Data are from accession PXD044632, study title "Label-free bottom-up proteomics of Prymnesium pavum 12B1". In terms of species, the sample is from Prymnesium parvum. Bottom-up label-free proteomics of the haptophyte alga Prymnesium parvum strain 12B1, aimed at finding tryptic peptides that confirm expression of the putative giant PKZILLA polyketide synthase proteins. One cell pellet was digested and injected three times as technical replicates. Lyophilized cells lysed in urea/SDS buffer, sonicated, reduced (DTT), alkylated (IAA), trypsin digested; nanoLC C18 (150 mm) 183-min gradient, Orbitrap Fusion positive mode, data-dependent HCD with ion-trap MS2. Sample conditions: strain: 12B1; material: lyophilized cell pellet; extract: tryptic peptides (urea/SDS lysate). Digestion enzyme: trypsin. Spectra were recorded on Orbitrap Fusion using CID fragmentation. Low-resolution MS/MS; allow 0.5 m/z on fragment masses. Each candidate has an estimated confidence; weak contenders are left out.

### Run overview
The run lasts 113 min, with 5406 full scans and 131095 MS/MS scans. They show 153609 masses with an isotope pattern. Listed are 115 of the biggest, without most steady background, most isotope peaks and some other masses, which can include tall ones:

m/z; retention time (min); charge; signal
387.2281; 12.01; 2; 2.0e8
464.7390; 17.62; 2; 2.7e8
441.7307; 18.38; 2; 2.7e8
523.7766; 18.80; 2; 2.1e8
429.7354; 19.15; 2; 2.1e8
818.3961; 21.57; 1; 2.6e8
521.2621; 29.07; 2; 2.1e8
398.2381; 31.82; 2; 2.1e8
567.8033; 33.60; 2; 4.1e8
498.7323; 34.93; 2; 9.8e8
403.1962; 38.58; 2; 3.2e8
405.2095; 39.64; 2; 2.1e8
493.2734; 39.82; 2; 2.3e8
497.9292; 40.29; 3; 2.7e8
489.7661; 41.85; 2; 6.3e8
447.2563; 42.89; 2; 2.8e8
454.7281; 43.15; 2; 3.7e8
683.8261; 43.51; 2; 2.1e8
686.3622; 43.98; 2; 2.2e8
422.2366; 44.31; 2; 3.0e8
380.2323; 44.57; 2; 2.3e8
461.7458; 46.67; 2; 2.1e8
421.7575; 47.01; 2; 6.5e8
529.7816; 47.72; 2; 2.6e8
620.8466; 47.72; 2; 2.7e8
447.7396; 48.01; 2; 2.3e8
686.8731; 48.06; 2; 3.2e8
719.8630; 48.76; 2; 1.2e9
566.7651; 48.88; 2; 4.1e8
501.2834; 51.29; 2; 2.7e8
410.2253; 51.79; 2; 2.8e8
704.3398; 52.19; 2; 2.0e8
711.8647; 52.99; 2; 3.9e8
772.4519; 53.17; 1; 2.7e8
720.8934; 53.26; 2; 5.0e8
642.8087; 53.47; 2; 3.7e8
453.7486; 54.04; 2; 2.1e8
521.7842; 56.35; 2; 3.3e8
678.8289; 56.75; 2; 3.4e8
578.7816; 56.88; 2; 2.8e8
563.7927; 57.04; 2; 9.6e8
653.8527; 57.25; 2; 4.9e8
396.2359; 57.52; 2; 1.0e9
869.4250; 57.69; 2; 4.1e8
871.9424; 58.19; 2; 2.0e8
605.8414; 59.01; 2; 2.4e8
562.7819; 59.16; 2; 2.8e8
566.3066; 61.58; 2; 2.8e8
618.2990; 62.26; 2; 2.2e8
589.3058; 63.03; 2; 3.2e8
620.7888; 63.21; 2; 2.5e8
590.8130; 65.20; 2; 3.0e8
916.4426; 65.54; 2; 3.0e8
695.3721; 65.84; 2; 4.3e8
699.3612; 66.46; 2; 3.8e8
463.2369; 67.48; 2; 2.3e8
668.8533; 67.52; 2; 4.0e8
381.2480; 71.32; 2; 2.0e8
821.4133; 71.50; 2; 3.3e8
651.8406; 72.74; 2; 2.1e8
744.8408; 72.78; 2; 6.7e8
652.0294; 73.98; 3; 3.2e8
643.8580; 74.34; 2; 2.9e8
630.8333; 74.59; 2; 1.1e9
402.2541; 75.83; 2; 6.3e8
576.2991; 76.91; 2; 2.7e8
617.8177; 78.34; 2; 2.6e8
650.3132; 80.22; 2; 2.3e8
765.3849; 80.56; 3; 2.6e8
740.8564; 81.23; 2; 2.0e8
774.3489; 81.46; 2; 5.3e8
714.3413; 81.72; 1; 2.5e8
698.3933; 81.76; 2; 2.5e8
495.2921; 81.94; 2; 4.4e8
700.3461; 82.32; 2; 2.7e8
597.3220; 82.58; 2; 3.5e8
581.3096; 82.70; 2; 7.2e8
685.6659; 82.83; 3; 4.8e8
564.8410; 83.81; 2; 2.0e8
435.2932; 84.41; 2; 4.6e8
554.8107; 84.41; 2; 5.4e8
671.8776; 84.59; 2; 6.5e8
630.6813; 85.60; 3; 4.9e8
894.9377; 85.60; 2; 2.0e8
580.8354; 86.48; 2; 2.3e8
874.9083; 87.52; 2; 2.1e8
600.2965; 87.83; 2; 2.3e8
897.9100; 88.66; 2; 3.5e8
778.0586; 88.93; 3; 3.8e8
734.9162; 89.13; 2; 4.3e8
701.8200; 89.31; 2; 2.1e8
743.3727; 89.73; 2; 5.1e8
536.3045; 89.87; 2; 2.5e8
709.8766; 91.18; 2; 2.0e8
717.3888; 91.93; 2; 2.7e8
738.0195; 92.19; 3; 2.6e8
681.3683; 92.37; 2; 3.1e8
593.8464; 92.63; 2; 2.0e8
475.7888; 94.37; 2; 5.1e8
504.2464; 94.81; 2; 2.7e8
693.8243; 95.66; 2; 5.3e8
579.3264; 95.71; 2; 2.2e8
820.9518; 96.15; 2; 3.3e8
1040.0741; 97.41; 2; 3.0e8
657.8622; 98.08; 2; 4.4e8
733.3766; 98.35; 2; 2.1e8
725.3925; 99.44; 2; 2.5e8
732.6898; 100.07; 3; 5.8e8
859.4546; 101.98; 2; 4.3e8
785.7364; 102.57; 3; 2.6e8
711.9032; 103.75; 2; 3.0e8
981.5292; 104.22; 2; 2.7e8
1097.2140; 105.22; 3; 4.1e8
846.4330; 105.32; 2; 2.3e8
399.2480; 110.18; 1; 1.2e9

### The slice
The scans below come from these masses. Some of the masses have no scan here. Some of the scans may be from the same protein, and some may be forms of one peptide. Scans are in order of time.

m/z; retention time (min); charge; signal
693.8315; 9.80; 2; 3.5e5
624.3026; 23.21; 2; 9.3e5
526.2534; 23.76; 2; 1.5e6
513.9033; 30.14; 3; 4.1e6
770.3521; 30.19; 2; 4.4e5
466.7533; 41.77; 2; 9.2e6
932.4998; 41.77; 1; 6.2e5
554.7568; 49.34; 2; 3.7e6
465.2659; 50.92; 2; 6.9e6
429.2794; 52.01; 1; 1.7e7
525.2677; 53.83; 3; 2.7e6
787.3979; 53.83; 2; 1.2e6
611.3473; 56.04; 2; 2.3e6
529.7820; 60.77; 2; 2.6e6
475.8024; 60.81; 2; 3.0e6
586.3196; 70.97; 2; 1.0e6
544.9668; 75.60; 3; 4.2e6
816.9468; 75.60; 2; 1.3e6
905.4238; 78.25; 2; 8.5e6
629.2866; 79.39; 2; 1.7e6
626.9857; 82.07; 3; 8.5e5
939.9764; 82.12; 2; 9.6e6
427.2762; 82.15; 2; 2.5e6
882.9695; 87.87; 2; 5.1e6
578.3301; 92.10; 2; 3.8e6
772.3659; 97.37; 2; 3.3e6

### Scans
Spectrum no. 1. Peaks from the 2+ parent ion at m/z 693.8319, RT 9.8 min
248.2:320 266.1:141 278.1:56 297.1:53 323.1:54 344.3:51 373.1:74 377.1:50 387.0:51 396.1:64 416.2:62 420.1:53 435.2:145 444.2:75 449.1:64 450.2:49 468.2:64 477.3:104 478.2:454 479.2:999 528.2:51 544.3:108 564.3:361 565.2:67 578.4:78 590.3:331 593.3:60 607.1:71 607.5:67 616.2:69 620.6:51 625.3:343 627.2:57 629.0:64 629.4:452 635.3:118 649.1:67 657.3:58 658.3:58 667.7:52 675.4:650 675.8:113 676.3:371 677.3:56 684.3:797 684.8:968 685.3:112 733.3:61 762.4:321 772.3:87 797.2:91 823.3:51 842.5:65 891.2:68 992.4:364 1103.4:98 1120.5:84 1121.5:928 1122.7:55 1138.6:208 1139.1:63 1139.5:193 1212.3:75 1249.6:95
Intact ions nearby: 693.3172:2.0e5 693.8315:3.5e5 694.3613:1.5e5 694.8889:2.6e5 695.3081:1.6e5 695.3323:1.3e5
Likeliest peptide: HKETEGDLSGSAR [0.99]
Fragment annotation: {"248.2": "b2-H2O", "266.1": "b2", "377.1": "b3-H2O", "468.2": "a4", "477.3": "y5", "478.2": "b4-H2O", "479.2": "b4-NH3", "590.3": "y6", "625.3": "b5", "684.8": "p-H2O++", "762.4": "y8", "797.2": "b7", "992.4": "y10", "1103.4": "y11-H2O", "1121.5": "y11", "1122.7": "y11 isotope", "1249.6": "y12"}

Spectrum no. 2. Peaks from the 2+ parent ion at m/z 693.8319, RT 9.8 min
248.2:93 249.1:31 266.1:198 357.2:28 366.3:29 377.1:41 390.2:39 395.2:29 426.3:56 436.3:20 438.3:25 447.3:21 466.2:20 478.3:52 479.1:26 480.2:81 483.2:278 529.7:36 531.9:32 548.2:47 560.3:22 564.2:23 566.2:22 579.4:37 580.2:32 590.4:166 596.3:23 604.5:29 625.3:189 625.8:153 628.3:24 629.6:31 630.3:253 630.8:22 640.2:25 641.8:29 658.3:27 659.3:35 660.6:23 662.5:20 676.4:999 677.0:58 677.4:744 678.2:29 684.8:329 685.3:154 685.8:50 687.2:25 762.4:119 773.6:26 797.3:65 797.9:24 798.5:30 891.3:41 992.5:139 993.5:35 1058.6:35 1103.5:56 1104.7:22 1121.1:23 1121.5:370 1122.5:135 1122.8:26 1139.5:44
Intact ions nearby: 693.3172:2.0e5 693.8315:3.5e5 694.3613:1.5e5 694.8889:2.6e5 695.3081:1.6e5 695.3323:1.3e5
The same precursor as scan 1 and at about the same time. Recurring here: that scan's b2, b5, y6, y8, y10 and y11.
Likeliest peptide: HKETEGDLSGSAR [0.99]
Fragment annotation: {"248.2": "b2-H2O", "266.1": "b2", "377.1": "b3-H2O", "390.2": "y4", "395.2": "b3", "478.3": "b4-H2O", "590.4": "y6", "625.3": "b5", "625.8": "y12++", "684.8": "p-H2O++", "762.4": "y8", "891.3": "y9", "992.5": "y10", "993.5": "y10 isotope", "1103.5": "y11-H2O", "1104.7": "y11-H2O isotope", "1121.5": "y11", "1122.5": "y11 isotope"}

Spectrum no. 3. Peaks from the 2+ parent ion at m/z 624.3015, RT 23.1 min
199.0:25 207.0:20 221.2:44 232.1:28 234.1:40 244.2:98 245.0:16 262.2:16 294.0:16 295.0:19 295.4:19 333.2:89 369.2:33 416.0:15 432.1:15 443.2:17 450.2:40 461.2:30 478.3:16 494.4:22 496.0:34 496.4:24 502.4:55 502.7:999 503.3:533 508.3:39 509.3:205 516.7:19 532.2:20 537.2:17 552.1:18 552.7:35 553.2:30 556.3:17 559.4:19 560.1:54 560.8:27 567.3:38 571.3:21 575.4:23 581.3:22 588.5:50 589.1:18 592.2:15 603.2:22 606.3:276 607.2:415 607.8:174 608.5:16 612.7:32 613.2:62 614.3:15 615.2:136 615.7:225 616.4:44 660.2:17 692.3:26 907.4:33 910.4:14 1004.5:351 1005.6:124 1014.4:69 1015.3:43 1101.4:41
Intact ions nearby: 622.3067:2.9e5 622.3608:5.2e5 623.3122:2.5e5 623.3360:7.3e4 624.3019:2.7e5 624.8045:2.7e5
Likeliest peptide: SGVPSQC(cam)AQVSK [0.99]
Fragment annotation: {"234.1": "y2", "244.2": "b3", "333.2": "y3", "461.2": "y4", "502.7": "y9++", "615.2": "p-H2O++", "692.3": "y6", "907.4": "y8", "1004.5": "y9", "1005.6": "y9 isotope", "1014.4": "b10", "1015.3": "b10 isotope", "1101.4": "b11"}

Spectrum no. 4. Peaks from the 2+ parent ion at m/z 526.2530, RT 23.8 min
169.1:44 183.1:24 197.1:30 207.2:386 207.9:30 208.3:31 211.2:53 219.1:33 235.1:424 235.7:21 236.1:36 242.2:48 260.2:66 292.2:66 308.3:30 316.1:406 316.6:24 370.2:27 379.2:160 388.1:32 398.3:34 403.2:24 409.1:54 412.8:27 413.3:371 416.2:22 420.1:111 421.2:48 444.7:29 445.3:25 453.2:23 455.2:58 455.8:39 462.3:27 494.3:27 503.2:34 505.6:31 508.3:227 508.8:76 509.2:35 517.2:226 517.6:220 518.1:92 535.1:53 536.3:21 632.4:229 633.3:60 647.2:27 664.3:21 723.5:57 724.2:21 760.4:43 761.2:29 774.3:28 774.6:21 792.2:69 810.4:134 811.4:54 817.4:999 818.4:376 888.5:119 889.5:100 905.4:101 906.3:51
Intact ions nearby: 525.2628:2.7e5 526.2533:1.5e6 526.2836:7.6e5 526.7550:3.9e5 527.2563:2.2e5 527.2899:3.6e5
Likeliest peptide: YAGQDEQIK [0.99]
Fragment annotation: {"207.2": "a2", "235.1": "b2", "260.2": "y2", "292.2": "b3", "403.2": "b4-NH3", "420.1": "b4", "535.1": "b5", "536.3": "b5 isotope", "632.4": "y5", "633.3": "y5 isotope", "647.2": "b6-NH3", "664.3": "b6", "760.4": "y6", "774.3": "b7-H2O", "817.4": "y7", "818.4": "y7 isotope", "888.5": "y8", "905.4": "b8", "906.3": "b8 isotope"}

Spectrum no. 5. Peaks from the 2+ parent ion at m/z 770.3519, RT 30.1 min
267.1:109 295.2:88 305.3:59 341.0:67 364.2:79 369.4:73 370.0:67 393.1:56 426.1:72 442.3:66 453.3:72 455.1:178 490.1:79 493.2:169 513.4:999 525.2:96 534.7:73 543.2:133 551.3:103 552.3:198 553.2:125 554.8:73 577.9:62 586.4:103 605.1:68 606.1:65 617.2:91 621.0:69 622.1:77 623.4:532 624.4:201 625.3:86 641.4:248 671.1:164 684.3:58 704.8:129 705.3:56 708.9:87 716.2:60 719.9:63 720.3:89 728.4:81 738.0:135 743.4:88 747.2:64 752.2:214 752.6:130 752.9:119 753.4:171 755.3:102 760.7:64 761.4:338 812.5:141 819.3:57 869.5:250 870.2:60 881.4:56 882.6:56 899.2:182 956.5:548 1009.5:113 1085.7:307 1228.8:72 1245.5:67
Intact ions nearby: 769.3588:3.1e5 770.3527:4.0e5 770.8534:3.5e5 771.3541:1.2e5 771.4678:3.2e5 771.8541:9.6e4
Likeliest peptide: MYC(cam)ESGGNKPQLR [0.99]
Fragment annotation: {"267.1": "a2", "295.2": "b2", "455.1": "b3", "513.4": "y4", "543.2": "y10++", "623.4": "y5-H2O or y11++", "641.4": "y5", "671.1": "b5", "704.8": "y12++", "755.3": "y6", "761.4": "p-H2O++", "812.5": "y7", "869.5": "y8", "881.4": "b8-H2O", "899.2": "b8", "956.5": "y9", "1009.5": "b9-H2O", "1085.7": "y10", "1245.5": "y11"}

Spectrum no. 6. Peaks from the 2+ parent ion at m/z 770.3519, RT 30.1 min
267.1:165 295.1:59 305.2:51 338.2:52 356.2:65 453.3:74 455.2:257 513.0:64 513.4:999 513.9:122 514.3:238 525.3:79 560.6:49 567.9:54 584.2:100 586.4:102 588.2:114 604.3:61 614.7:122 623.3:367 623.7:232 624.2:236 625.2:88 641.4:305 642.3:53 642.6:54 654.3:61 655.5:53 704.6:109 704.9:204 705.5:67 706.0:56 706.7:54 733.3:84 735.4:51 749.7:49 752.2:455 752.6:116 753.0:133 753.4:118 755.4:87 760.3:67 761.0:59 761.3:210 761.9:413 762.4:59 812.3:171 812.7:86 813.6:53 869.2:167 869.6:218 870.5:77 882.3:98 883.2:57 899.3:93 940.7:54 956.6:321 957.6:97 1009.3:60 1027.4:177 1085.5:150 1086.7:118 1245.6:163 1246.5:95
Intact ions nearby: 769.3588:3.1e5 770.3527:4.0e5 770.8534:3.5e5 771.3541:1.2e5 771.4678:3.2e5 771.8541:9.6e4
The same precursor as scan 5 and at about the same time. Shared peaks include scan 5's y5, y6, y7, y8, y9, y10, y11 and y12++.
Likeliest peptide: MYC(cam)ESGGNKPQLR [0.99]
Fragment annotation: {"267.1": "a2", "295.1": "b2", "455.2": "b3", "513.4": "y4", "584.2": "b4", "623.3": "y11++ or y5-H2O", "641.4": "y5", "642.3": "y5 isotope", "704.9": "y12++", "755.4": "y6", "761.3": "p-H2O++", "812.3": "y7", "869.6": "y8", "870.5": "y8 isotope", "882.3": "b8-NH3", "883.2": "b8-NH3 isotope", "899.3": "b8", "956.6": "y9", "957.6": "y9 isotope", "1009.3": "b9-H2O", "1027.4": "b9", "1085.5": "y10", "1245.6": "y11", "1246.5": "y11 isotope"}

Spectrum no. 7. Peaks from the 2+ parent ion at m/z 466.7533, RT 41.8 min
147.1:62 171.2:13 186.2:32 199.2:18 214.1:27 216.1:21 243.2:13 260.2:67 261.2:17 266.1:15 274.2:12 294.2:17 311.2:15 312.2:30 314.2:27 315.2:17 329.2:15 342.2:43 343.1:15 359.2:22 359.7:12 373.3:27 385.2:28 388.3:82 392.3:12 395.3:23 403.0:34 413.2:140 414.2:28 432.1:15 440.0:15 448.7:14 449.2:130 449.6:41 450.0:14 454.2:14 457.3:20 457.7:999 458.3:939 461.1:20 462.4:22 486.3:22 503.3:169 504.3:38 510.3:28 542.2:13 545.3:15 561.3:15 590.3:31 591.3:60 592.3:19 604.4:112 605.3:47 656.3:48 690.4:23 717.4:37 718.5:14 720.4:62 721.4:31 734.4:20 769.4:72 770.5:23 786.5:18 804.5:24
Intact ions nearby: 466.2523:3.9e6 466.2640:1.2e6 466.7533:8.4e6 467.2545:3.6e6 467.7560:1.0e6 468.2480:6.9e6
Likeliest peptide: QSLTDQLK [0.99]
Fragment annotation: {"147.1": "y1", "216.1": "b2", "260.2": "y2", "312.2": "b3-NH3", "359.2": "y6++", "388.3": "y3", "413.2": "b4-NH3", "414.2": "b4-NH3 isotope", "457.7": "p-H2O++", "486.3": "y4-NH3", "503.3": "y4", "504.3": "y4 isotope", "604.4": "y5", "605.3": "y5 isotope", "656.3": "b6-NH3", "717.4": "y6", "718.5": "y6 isotope", "769.4": "b7-NH3", "770.5": "b7-NH3 isotope", "804.5": "y7"}

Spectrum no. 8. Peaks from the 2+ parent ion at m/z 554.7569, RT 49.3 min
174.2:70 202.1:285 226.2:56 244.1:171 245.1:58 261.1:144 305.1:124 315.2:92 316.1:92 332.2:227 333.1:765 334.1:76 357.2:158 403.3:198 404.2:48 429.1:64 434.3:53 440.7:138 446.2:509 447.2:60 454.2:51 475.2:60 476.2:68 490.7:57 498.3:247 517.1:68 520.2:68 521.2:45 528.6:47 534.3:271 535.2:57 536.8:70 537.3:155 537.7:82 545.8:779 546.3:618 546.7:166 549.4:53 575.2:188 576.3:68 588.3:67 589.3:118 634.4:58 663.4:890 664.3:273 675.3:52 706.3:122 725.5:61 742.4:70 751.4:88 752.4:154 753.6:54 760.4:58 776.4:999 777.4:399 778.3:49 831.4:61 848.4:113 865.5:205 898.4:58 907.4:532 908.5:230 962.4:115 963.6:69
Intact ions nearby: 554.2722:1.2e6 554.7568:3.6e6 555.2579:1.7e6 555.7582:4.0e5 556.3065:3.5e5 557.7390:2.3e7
Likeliest peptide: NSMIEMAANK [0.99]
Fragment annotation: {"174.2": "a2", "202.1": "b2", "244.1": "y2-NH3", "261.1": "y2", "305.1": "a3", "315.2": "y3-NH3 or b3-H2O", "332.2": "y3", "333.1": "b3", "403.3": "y4", "404.2": "y4 isotope", "429.1": "b4-NH3", "446.2": "b4", "447.2": "b4 isotope", "454.2": "y8++", "534.3": "y5", "535.2": "y5 isotope", "545.8": "p-H2O++", "575.2": "b5", "576.3": "b5 isotope", "663.4": "y6", "664.3": "y6 isotope", "706.3": "b6", "760.4": "b7-NH3", "776.4": "y7", "831.4": "b8-NH3", "848.4": "b8", "907.4": "y8", "908.5": "y8 isotope", "962.4": "b9", "963.6": "b9 isotope"}

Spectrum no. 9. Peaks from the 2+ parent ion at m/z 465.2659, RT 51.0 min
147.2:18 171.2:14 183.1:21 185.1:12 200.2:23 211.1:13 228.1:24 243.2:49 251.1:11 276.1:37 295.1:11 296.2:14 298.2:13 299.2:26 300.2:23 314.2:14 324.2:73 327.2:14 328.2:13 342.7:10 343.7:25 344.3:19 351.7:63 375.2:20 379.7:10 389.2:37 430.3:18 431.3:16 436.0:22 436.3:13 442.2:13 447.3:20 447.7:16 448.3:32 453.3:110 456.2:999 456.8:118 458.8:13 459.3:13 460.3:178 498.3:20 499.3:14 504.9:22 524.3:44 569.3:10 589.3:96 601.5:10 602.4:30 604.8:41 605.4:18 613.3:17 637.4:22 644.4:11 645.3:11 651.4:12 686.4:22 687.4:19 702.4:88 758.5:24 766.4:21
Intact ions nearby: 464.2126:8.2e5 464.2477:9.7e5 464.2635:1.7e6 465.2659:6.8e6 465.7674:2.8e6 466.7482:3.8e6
Likeliest peptide: QVLEALEK [0.99]
Fragment annotation: {"200.2": "a2", "228.1": "b2", "276.1": "y2", "324.2": "b3-NH3", "351.7": "y6++", "389.2": "y3", "453.3": "b4-NH3", "456.2": "p-H2O++", "460.3": "y4", "524.3": "b5-NH3", "589.3": "y5", "637.4": "b6-NH3", "702.4": "y6", "766.4": "b7-NH3"}

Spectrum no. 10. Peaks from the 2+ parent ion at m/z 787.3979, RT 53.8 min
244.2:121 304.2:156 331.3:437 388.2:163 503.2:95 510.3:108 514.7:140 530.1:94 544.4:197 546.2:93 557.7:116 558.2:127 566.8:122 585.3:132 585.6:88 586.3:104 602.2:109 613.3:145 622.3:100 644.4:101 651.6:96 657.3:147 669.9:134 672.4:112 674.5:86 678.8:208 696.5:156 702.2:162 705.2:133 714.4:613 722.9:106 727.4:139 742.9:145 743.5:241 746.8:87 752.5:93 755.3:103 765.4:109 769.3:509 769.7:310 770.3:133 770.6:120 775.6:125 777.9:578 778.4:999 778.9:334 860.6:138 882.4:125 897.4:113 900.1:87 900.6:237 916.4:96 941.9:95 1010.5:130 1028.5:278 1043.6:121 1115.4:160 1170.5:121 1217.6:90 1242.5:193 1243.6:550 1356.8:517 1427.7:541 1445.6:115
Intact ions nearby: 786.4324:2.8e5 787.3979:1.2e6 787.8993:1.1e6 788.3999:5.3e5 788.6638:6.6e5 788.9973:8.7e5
Likeliest peptide: EAVREEWQSQLAK [0.99]
Fragment annotation: {"331.3": "y3", "546.2": "y5", "585.3": "b5", "674.5": "y6", "696.5": "b6-H2O", "714.4": "b6", "722.9": "y12++", "778.4": "p-H2O++", "860.6": "y7", "882.4": "b7-H2O", "900.6": "b7", "1010.5": "b8-H2O", "1028.5": "b8", "1115.4": "b9", "1243.6": "b10", "1356.8": "b11", "1427.7": "b12"}

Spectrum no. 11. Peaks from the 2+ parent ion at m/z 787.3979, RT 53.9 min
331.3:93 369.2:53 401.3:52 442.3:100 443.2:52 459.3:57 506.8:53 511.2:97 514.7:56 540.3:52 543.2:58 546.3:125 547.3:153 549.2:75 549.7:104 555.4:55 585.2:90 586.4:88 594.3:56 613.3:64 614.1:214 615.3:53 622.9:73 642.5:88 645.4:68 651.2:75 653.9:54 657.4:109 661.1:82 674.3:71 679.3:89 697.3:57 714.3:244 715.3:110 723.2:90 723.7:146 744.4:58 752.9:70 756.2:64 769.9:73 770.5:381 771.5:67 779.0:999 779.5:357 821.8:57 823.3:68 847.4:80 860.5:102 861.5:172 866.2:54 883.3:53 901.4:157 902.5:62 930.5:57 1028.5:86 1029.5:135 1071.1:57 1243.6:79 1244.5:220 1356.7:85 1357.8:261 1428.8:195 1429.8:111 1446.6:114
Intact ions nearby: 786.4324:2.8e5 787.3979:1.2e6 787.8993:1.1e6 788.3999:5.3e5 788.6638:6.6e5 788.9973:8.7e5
The same precursor as scan 10 and at about the same time. The peaks in common include scan 10's b6, b8, b10, b11, y3, y5, y6 and y7.
Likeliest peptide: EAVREEWQSQLAK [0.99]
Fragment annotation: {"331.3": "y3", "442.3": "y4-NH3", "459.3": "y4", "514.7": "b8++", "546.3": "y5", "585.2": "b5", "657.4": "y6-NH3", "674.3": "y6", "697.3": "b6-NH3", "714.3": "b6", "715.3": "b6 isotope", "860.5": "y7", "883.3": "b7-NH3", "1028.5": "b8", "1243.6": "b10", "1356.7": "b11"}

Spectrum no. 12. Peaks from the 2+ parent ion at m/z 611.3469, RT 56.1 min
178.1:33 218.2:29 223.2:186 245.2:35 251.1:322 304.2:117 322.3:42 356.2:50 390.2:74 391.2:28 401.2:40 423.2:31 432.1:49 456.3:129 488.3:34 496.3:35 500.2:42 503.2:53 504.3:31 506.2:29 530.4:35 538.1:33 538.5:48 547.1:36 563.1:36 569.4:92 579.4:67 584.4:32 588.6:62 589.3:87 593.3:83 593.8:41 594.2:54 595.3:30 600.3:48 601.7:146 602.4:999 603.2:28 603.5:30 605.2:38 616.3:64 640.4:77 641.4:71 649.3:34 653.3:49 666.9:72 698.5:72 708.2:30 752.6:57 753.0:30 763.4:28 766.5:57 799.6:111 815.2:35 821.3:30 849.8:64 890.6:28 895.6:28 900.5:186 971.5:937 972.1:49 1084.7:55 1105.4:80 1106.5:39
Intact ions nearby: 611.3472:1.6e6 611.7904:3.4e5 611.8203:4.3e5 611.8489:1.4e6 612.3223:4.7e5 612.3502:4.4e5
Likeliest peptide: HIATTELPALR [0.99]
Fragment annotation: {"223.2": "a2", "251.1": "b2", "304.2": "b3-H2O", "322.3": "b3", "423.2": "b4", "456.3": "y4", "496.3": "a5", "506.2": "b5-H2O", "569.4": "y5", "602.4": "p-H2O++", "653.3": "b6", "698.5": "y6", "766.5": "b7", "799.6": "y7", "900.5": "y8", "971.5": "y9", "1084.7": "y10"}

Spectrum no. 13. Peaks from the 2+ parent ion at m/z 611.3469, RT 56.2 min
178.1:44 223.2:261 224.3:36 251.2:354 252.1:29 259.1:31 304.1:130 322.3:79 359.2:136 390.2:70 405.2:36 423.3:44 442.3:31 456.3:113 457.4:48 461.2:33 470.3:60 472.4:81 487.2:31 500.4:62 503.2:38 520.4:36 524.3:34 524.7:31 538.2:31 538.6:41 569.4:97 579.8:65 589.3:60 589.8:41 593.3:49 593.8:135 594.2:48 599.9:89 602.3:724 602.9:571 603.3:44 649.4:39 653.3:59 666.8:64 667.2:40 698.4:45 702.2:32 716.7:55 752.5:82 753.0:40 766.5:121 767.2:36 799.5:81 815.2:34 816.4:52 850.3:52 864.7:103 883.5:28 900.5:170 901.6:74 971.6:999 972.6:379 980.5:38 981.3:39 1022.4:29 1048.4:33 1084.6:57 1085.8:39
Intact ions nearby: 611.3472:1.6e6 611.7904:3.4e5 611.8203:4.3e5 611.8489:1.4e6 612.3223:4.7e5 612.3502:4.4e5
Same precursor as scan 12 and at about the same time. The peaks in common include scan 12's b7, y4, y5, y6, y7, y8, y9 and y10.
Likeliest peptide: HIATTELPALR [0.99]
Fragment annotation: {"223.2": "a2", "251.2": "b2", "304.1": "b3-H2O", "322.3": "b3", "359.2": "y3", "405.2": "b4-H2O", "423.3": "b4", "456.3": "y4", "524.3": "b5", "569.4": "y5", "602.3": "p-H2O++", "653.3": "b6", "698.4": "y6", "766.5": "b7", "799.5": "y7", "883.5": "y8-NH3", "900.5": "y8", "901.6": "y8 isotope", "971.6": "y9", "972.6": "y9 isotope", "1084.6": "y10"}

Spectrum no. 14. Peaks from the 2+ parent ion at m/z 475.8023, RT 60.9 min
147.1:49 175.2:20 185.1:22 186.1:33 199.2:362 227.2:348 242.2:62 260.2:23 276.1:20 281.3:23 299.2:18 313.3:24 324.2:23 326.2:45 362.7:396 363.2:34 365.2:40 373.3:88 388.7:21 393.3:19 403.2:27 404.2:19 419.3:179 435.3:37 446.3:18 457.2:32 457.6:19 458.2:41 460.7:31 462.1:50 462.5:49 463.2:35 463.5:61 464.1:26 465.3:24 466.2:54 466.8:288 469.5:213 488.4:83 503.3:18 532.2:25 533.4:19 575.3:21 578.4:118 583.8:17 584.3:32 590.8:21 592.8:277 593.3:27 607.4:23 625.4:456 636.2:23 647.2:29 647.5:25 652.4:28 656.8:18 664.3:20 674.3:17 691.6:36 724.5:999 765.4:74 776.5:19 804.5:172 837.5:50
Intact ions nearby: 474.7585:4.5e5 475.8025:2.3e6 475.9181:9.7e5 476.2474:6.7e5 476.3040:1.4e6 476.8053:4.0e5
Likeliest peptide: LLVHDLIK [0.99]
Fragment annotation: {"147.1": "y1", "199.2": "a2", "227.2": "b2", "242.2": "y2-H2O", "260.2": "y2", "313.3": "y5++", "326.2": "b3", "362.7": "y6++", "373.3": "y3", "419.3": "y7++", "463.5": "b4", "466.8": "p-H2O++", "488.4": "y4", "578.4": "b5", "607.4": "y5-H2O", "625.4": "y5", "691.6": "b6", "724.5": "y6", "804.5": "b7", "837.5": "y7"}

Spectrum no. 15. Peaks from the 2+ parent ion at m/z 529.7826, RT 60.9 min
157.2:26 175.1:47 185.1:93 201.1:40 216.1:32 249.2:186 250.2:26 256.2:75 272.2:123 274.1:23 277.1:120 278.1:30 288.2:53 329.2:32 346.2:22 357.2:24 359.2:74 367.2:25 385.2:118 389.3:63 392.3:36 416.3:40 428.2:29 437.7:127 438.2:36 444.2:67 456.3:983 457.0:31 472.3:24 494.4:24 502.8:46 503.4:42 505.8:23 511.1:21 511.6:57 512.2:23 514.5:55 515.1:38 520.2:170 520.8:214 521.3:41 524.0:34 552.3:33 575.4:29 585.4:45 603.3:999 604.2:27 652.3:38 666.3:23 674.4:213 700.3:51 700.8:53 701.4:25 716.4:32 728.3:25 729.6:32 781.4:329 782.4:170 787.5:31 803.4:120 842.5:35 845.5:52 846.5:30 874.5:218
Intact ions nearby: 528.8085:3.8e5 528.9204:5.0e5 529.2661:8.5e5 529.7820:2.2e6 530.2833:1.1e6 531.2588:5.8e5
Likeliest peptide: ALAEAFPSPR [0.99]
Fragment annotation: {"175.1": "y1", "185.1": "b2", "256.2": "b3", "272.2": "y2", "357.2": "a4", "359.2": "y3", "367.2": "b4-H2O", "385.2": "b4", "437.7": "y8++", "456.3": "y4 or b5", "520.8": "p-H2O++", "575.4": "a6", "603.3": "y5", "604.2": "y5 isotope", "674.4": "y6", "700.3": "b7", "787.5": "b8", "803.4": "y7", "874.5": "y8"}

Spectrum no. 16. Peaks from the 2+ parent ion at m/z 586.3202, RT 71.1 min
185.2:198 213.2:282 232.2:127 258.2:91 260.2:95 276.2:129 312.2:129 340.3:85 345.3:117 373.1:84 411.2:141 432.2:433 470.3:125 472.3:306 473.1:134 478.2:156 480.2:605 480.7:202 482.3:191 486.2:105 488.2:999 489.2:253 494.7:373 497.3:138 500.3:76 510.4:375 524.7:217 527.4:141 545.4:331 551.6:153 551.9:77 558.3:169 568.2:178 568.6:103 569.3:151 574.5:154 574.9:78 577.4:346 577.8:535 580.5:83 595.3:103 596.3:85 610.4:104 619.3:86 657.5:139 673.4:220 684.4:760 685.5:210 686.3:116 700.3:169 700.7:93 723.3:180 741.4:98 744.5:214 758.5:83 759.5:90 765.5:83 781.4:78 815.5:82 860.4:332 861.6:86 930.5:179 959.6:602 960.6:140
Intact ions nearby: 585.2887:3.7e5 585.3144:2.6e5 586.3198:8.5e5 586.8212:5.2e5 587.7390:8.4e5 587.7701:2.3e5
Likeliest peptide: IVVC(cam)IVPDEK [0.99]
Fragment annotation: {"185.2": "a2", "213.2": "b2", "258.2": "y2-H2O", "276.2": "y2", "312.2": "b3", "472.3": "b4", "480.2": "y8++", "488.2": "y4", "489.2": "y4 isotope", "577.8": "p-H2O++", "684.4": "b6", "685.5": "b6 isotope", "700.3": "y6", "781.4": "b7", "860.4": "y7", "861.6": "y7 isotope", "959.6": "y8", "960.6": "y8 isotope"}

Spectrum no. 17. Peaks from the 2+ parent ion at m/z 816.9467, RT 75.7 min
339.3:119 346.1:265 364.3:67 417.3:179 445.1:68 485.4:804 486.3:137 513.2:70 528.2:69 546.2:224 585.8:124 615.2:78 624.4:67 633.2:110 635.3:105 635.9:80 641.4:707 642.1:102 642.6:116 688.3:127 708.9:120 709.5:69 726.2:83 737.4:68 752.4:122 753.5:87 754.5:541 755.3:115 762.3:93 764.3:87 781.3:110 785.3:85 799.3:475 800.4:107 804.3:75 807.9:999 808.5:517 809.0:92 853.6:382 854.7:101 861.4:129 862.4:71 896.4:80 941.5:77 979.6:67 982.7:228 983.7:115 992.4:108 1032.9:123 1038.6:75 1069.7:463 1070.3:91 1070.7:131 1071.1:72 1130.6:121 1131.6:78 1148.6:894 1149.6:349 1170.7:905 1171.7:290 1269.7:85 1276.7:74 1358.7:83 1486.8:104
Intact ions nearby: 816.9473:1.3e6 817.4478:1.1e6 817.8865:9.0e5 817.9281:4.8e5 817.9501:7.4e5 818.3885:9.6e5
Likeliest peptide: ESFVTSEVIRPLQK [0.99]
Fragment annotation: {"346.1": "b3-H2O", "364.3": "b3", "445.1": "b4-H2O", "485.4": "y4", "486.3": "y4 isotope", "546.2": "b5-H2O", "585.8": "y10++", "624.4": "y5-NH3", "633.2": "b6-H2O", "641.4": "y5", "708.9": "y12++", "737.4": "y6-NH3", "752.4": "a7 or y13++", "754.5": "y6", "762.3": "b7-H2O", "807.9": "p-H2O++", "853.6": "y7", "854.7": "y7 isotope", "861.4": "b8-H2O", "862.4": "b8-H2O isotope", "982.7": "y8", "983.7": "y8 isotope", "992.4": "b9", "1069.7": "y9", "1130.6": "b10-H2O", "1148.6": "b10", "1149.6": "b10 isotope", "1170.7": "y10", "1171.7": "y10 isotope", "1269.7": "y11", "1358.7": "b12", "1486.8": "b13"}

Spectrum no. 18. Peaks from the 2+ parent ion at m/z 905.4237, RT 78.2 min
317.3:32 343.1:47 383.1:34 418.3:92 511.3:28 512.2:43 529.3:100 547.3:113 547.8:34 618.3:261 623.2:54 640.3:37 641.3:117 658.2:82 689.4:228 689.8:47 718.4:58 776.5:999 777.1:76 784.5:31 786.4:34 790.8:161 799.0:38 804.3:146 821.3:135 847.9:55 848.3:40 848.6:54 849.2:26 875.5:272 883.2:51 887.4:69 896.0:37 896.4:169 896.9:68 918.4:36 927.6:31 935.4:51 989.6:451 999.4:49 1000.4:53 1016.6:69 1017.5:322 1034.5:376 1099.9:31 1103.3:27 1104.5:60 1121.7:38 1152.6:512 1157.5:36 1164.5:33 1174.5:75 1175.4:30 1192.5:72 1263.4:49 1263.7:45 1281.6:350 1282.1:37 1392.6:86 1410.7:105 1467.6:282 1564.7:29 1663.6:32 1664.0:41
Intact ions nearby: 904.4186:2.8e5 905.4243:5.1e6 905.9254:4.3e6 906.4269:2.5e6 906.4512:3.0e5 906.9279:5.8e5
Likeliest peptide: DNLGEEYNVSAAETAVK [0.99]
Fragment annotation: {"317.3": "y3", "343.1": "b3", "383.1": "b4-NH3", "418.3": "y4", "511.3": "b5-H2O", "512.2": "b5-NH3", "529.3": "b5 or y5-H2O", "547.3": "y5", "618.3": "y6", "640.3": "b6-H2O", "641.3": "b6-NH3", "658.2": "b6", "689.4": "y7", "776.5": "y8", "790.8": "y15++", "804.3": "b7-NH3", "821.3": "b7", "847.9": "y16++", "875.5": "y9", "896.4": "p-H2O++", "918.4": "b8-NH3", "935.4": "b8", "989.6": "y10", "1017.5": "b9-NH3", "1034.5": "b9", "1104.5": "b10-NH3", "1152.6": "y11", "1164.5": "a11", "1174.5": "b11-H2O", "1192.5": "b11", "1281.6": "y12", "1392.6": "b13", "1410.7": "y13", "1467.6": "y14", "1564.7": "b15"}

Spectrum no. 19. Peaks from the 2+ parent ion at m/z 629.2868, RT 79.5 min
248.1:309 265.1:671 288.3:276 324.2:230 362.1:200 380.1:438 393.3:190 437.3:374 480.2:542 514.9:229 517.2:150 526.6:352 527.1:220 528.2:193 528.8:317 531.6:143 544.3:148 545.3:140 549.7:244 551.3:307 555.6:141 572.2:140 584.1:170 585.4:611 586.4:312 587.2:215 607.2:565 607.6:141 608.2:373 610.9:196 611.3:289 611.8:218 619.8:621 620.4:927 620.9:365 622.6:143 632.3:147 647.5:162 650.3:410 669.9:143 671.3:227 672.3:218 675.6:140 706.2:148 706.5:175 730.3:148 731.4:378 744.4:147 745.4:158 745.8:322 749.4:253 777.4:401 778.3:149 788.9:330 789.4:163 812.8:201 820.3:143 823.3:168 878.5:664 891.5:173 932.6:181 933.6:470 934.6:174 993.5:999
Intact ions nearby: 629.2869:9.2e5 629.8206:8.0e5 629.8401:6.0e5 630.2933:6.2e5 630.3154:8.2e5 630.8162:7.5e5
Likeliest peptide: DSYAAVVASMDK at M+1 [0.90]
Fragment annotation: {"393.3": "y3", "480.2": "y4", "551.3": "y5", "607.2": "b6", "619.8": "p-H2O++", "650.3": "y6", "749.4": "y7", "777.4": "b8", "778.3": "b8 isotope", "891.5": "y9"}

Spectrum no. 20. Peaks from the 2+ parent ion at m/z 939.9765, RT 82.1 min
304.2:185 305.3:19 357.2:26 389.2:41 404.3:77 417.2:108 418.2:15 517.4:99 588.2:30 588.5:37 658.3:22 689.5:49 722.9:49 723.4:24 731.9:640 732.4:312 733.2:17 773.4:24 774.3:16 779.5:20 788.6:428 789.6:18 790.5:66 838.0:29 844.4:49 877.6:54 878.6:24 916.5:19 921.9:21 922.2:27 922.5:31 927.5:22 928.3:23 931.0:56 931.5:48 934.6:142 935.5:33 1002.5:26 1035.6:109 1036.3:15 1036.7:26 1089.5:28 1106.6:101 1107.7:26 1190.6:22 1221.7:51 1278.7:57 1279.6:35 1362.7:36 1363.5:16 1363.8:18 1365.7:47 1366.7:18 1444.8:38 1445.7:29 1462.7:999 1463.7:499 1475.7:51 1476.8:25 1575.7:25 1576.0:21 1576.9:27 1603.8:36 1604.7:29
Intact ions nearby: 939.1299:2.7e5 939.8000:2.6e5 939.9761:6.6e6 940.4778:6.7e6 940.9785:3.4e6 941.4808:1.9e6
Likeliest peptide: GFVLPSGDATGSTTALQTR [0.99]
Fragment annotation: {"304.2": "b3", "389.2": "a4", "404.3": "y3", "417.2": "b4", "418.2": "b4 isotope", "517.4": "y4", "588.5": "y5", "658.3": "b7", "689.5": "y6", "731.9": "y15++", "779.5": "y16-H2O++", "788.6": "y16++", "790.5": "y7", "838.0": "y17++", "844.4": "b9", "877.6": "y8", "878.6": "y8 isotope", "916.5": "y9-H2O", "927.5": "b10-H2O", "931.0": "p-H2O++", "934.6": "y9", "935.5": "y9 isotope", "1002.5": "b11", "1035.6": "y10", "1089.5": "b12", "1106.6": "y11", "1107.7": "y11 isotope", "1190.6": "b13", "1221.7": "y12", "1278.7": "y13", "1279.6": "y13 isotope", "1362.7": "b15", "1365.7": "y14", "1366.7": "y14 isotope", "1444.8": "y15-H2O", "1462.7": "y15", "1463.7": "y15 isotope", "1475.7": "b16", "1476.8": "b16 isotope", "1603.8": "b17", "1604.7": "b17 isotope"}

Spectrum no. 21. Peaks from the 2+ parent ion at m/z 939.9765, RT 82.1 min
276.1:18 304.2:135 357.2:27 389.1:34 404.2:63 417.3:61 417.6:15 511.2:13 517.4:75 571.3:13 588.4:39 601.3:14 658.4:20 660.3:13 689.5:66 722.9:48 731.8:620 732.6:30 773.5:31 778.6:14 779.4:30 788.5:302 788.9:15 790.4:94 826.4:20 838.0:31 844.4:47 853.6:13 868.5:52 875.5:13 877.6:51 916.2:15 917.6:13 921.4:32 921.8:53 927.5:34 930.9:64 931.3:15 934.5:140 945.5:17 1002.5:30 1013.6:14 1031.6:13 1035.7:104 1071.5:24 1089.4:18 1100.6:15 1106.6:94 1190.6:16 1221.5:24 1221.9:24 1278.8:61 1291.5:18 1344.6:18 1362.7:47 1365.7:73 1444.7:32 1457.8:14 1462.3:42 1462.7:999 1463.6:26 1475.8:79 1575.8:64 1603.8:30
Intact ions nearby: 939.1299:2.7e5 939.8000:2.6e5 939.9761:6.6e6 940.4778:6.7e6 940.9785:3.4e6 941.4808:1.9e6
Same precursor as scan 20 and at about the same time. Shared peaks include that scan's y10, y11, y13, y14, y15, y15++, y16++ and y17++.
Likeliest peptide: GFVLPSGDATGSTTALQTR [0.99]
Fragment annotation: {"304.2": "b3", "404.2": "y3", "417.3": "b4", "517.4": "y4", "588.4": "y5", "658.4": "b7", "689.5": "y6", "722.9": "y15-H2O++", "731.8": "y15++", "779.4": "y16-H2O++", "788.5": "y16++", "790.4": "y7", "826.4": "b9-H2O", "838.0": "y17++", "844.4": "b9", "877.6": "y8", "927.5": "b10-H2O", "930.9": "p-H2O++", "934.5": "y9", "945.5": "b10", "1002.5": "b11", "1035.7": "y10", "1071.5": "b12-H2O", "1106.6": "y11", "1190.6": "b13", "1278.8": "y13", "1362.7": "b15", "1365.7": "y14", "1444.7": "y15-H2O", "1462.7": "y15", "1463.6": "y15 isotope", "1475.8": "b16", "1603.8": "b17"}

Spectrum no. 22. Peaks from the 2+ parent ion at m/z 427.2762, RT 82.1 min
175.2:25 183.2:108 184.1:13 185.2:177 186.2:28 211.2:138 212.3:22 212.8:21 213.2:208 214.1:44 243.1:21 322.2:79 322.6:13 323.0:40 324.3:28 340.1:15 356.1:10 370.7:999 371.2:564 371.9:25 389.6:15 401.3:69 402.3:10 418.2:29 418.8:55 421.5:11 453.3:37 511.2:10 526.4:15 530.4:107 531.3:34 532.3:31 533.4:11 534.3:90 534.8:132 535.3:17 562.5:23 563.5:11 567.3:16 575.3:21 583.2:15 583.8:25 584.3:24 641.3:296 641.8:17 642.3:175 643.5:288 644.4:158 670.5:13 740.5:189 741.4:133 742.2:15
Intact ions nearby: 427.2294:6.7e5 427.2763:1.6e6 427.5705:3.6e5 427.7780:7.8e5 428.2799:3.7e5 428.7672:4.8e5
Likeliest peptide: IPLELLR [0.99]
Fragment annotation: {"175.2": "y1", "183.2": "a2", "211.2": "b2", "322.2": "y5++", "324.3": "b3", "370.7": "y6++", "401.3": "y3", "402.3": "y3 isotope", "453.3": "b4", "530.4": "y4", "531.3": "y4 isotope", "643.5": "y5", "644.4": "y5 isotope", "740.5": "y6"}

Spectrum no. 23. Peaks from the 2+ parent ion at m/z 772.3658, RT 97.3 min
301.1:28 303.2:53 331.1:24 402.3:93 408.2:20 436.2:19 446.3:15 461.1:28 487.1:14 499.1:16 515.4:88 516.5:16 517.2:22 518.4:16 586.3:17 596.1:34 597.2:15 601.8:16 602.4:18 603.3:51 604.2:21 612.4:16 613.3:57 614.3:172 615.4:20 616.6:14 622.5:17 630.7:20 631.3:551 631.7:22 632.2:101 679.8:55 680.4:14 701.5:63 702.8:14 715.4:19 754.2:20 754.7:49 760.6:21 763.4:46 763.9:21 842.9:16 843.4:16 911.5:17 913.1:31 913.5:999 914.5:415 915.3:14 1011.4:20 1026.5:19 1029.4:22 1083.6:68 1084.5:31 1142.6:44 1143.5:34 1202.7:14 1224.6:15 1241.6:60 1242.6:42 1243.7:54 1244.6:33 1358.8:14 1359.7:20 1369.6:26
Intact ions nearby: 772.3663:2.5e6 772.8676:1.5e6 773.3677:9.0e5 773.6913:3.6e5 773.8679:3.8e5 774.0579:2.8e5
Likeliest peptide: NADC(cam)GLPDWLVQR [0.99]
Fragment annotation: {"301.1": "b3", "303.2": "y2", "402.3": "y3", "461.1": "b4", "515.4": "y4", "516.5": "y4 isotope", "603.3": "a6", "613.3": "b6-H2O", "614.3": "b6-NH3", "615.4": "b6-NH3 isotope", "631.3": "b6", "679.8": "y11++", "701.5": "y5", "763.4": "p-H2O++", "913.5": "y7", "914.5": "y7 isotope", "1029.4": "b9", "1083.6": "y9", "1084.5": "y9 isotope", "1142.6": "b10", "1143.5": "b10 isotope", "1241.6": "b11", "1242.6": "b11 isotope", "1243.7": "y10", "1244.6": "y10 isotope", "1369.6": "b12"}

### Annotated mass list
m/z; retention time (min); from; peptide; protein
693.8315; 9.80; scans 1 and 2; HKETEGDLSGSAR; BRK domain-containing protein (A0AB34IFQ7)
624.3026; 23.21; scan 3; SGVPSQC(cam)AQVSK; Piwi domain-containing protein (A0AB34K8Z3)
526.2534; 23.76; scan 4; YAGQDEQIK; BRK domain-containing protein (A0AB34IFQ7)
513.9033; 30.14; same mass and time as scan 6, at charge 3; MYC(cam)ESGGNKPQLR; BRK domain-containing protein (A0AB34IFQ7)
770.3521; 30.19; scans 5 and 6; MYC(cam)ESGGNKPQLR; BRK domain-containing protein (A0AB34IFQ7)
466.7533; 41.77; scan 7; QSLTDQLK; BRK domain-containing protein (A0AB34IFQ7)
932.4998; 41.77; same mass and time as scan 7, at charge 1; QSLTDQLK; BRK domain-containing protein (A0AB34IFQ7)
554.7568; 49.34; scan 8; NSMIEMAANK; BRK domain-containing protein (A0AB34IFQ7)
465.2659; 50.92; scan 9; QVLEALEK; BRK domain-containing protein (A0AB34IFQ7)
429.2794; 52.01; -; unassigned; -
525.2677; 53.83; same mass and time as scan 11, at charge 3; EAVREEWQSQLAK; BRK domain-containing protein (A0AB34IFQ7)
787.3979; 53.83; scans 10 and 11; EAVREEWQSQLAK; BRK domain-containing protein (A0AB34IFQ7)
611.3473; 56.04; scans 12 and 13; HIATTELPALR; BRK domain-containing protein (A0AB34IFQ7)
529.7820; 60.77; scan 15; ALAEAFPSPR; BRK domain-containing protein (A0AB34IFQ7)
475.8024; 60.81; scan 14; LLVHDLIK; BRK domain-containing protein (A0AB34IFQ7)
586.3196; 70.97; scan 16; IVVC(cam)IVPDEK; Piwi domain-containing protein (A0AB34K8Z3)
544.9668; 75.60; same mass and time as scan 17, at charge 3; ESFVTSEVIRPLQK; BRK domain-containing protein (A0AB34IFQ7)
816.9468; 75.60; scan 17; ESFVTSEVIRPLQK; BRK domain-containing protein (A0AB34IFQ7)
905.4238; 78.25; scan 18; DNLGEEYNVSAAETAVK; BRK domain-containing protein (A0AB34IFQ7)
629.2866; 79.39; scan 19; DSYAAVVASMDK at M+1; Piwi domain-containing protein (A0AB34K8Z3)
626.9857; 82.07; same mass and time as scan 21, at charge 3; GFVLPSGDATGSTTALQTR; BRK domain-containing protein (A0AB34IFQ7)
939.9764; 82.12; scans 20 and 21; GFVLPSGDATGSTTALQTR; BRK domain-containing protein (A0AB34IFQ7)
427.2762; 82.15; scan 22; IPLELLR; Piwi domain-containing protein (A0AB34K8Z3)
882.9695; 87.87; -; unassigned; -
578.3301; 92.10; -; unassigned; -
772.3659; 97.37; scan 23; NADC(cam)GLPDWLVQR; BRK domain-containing protein (A0AB34IFQ7)

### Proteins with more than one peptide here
- Scans 1, 2, 4, 5, 6, 7, 8, 9, 10, 11, 12, 13, 14, 15, 17, 18, 20, 21 and 23: 14 peptides of BRK domain-containing protein (AB1Y20_013409, A0AB34IFQ7). These scans cover residues 45-54, 133-141, 353-369, 479-510, 626-633, 749-756, 816-828, 848-866, 878-890, 899-908, 1063-1076 and 1140-1152 of its 1529 residues.
- Scans 3, 16, 19 and 22: 4 peptides of Piwi domain-containing protein (AB1Y20_010261, A0AB34K8Z3). These scans cover residues 444-450, 633-642, 661-672 and 729-740 of its 970 residues.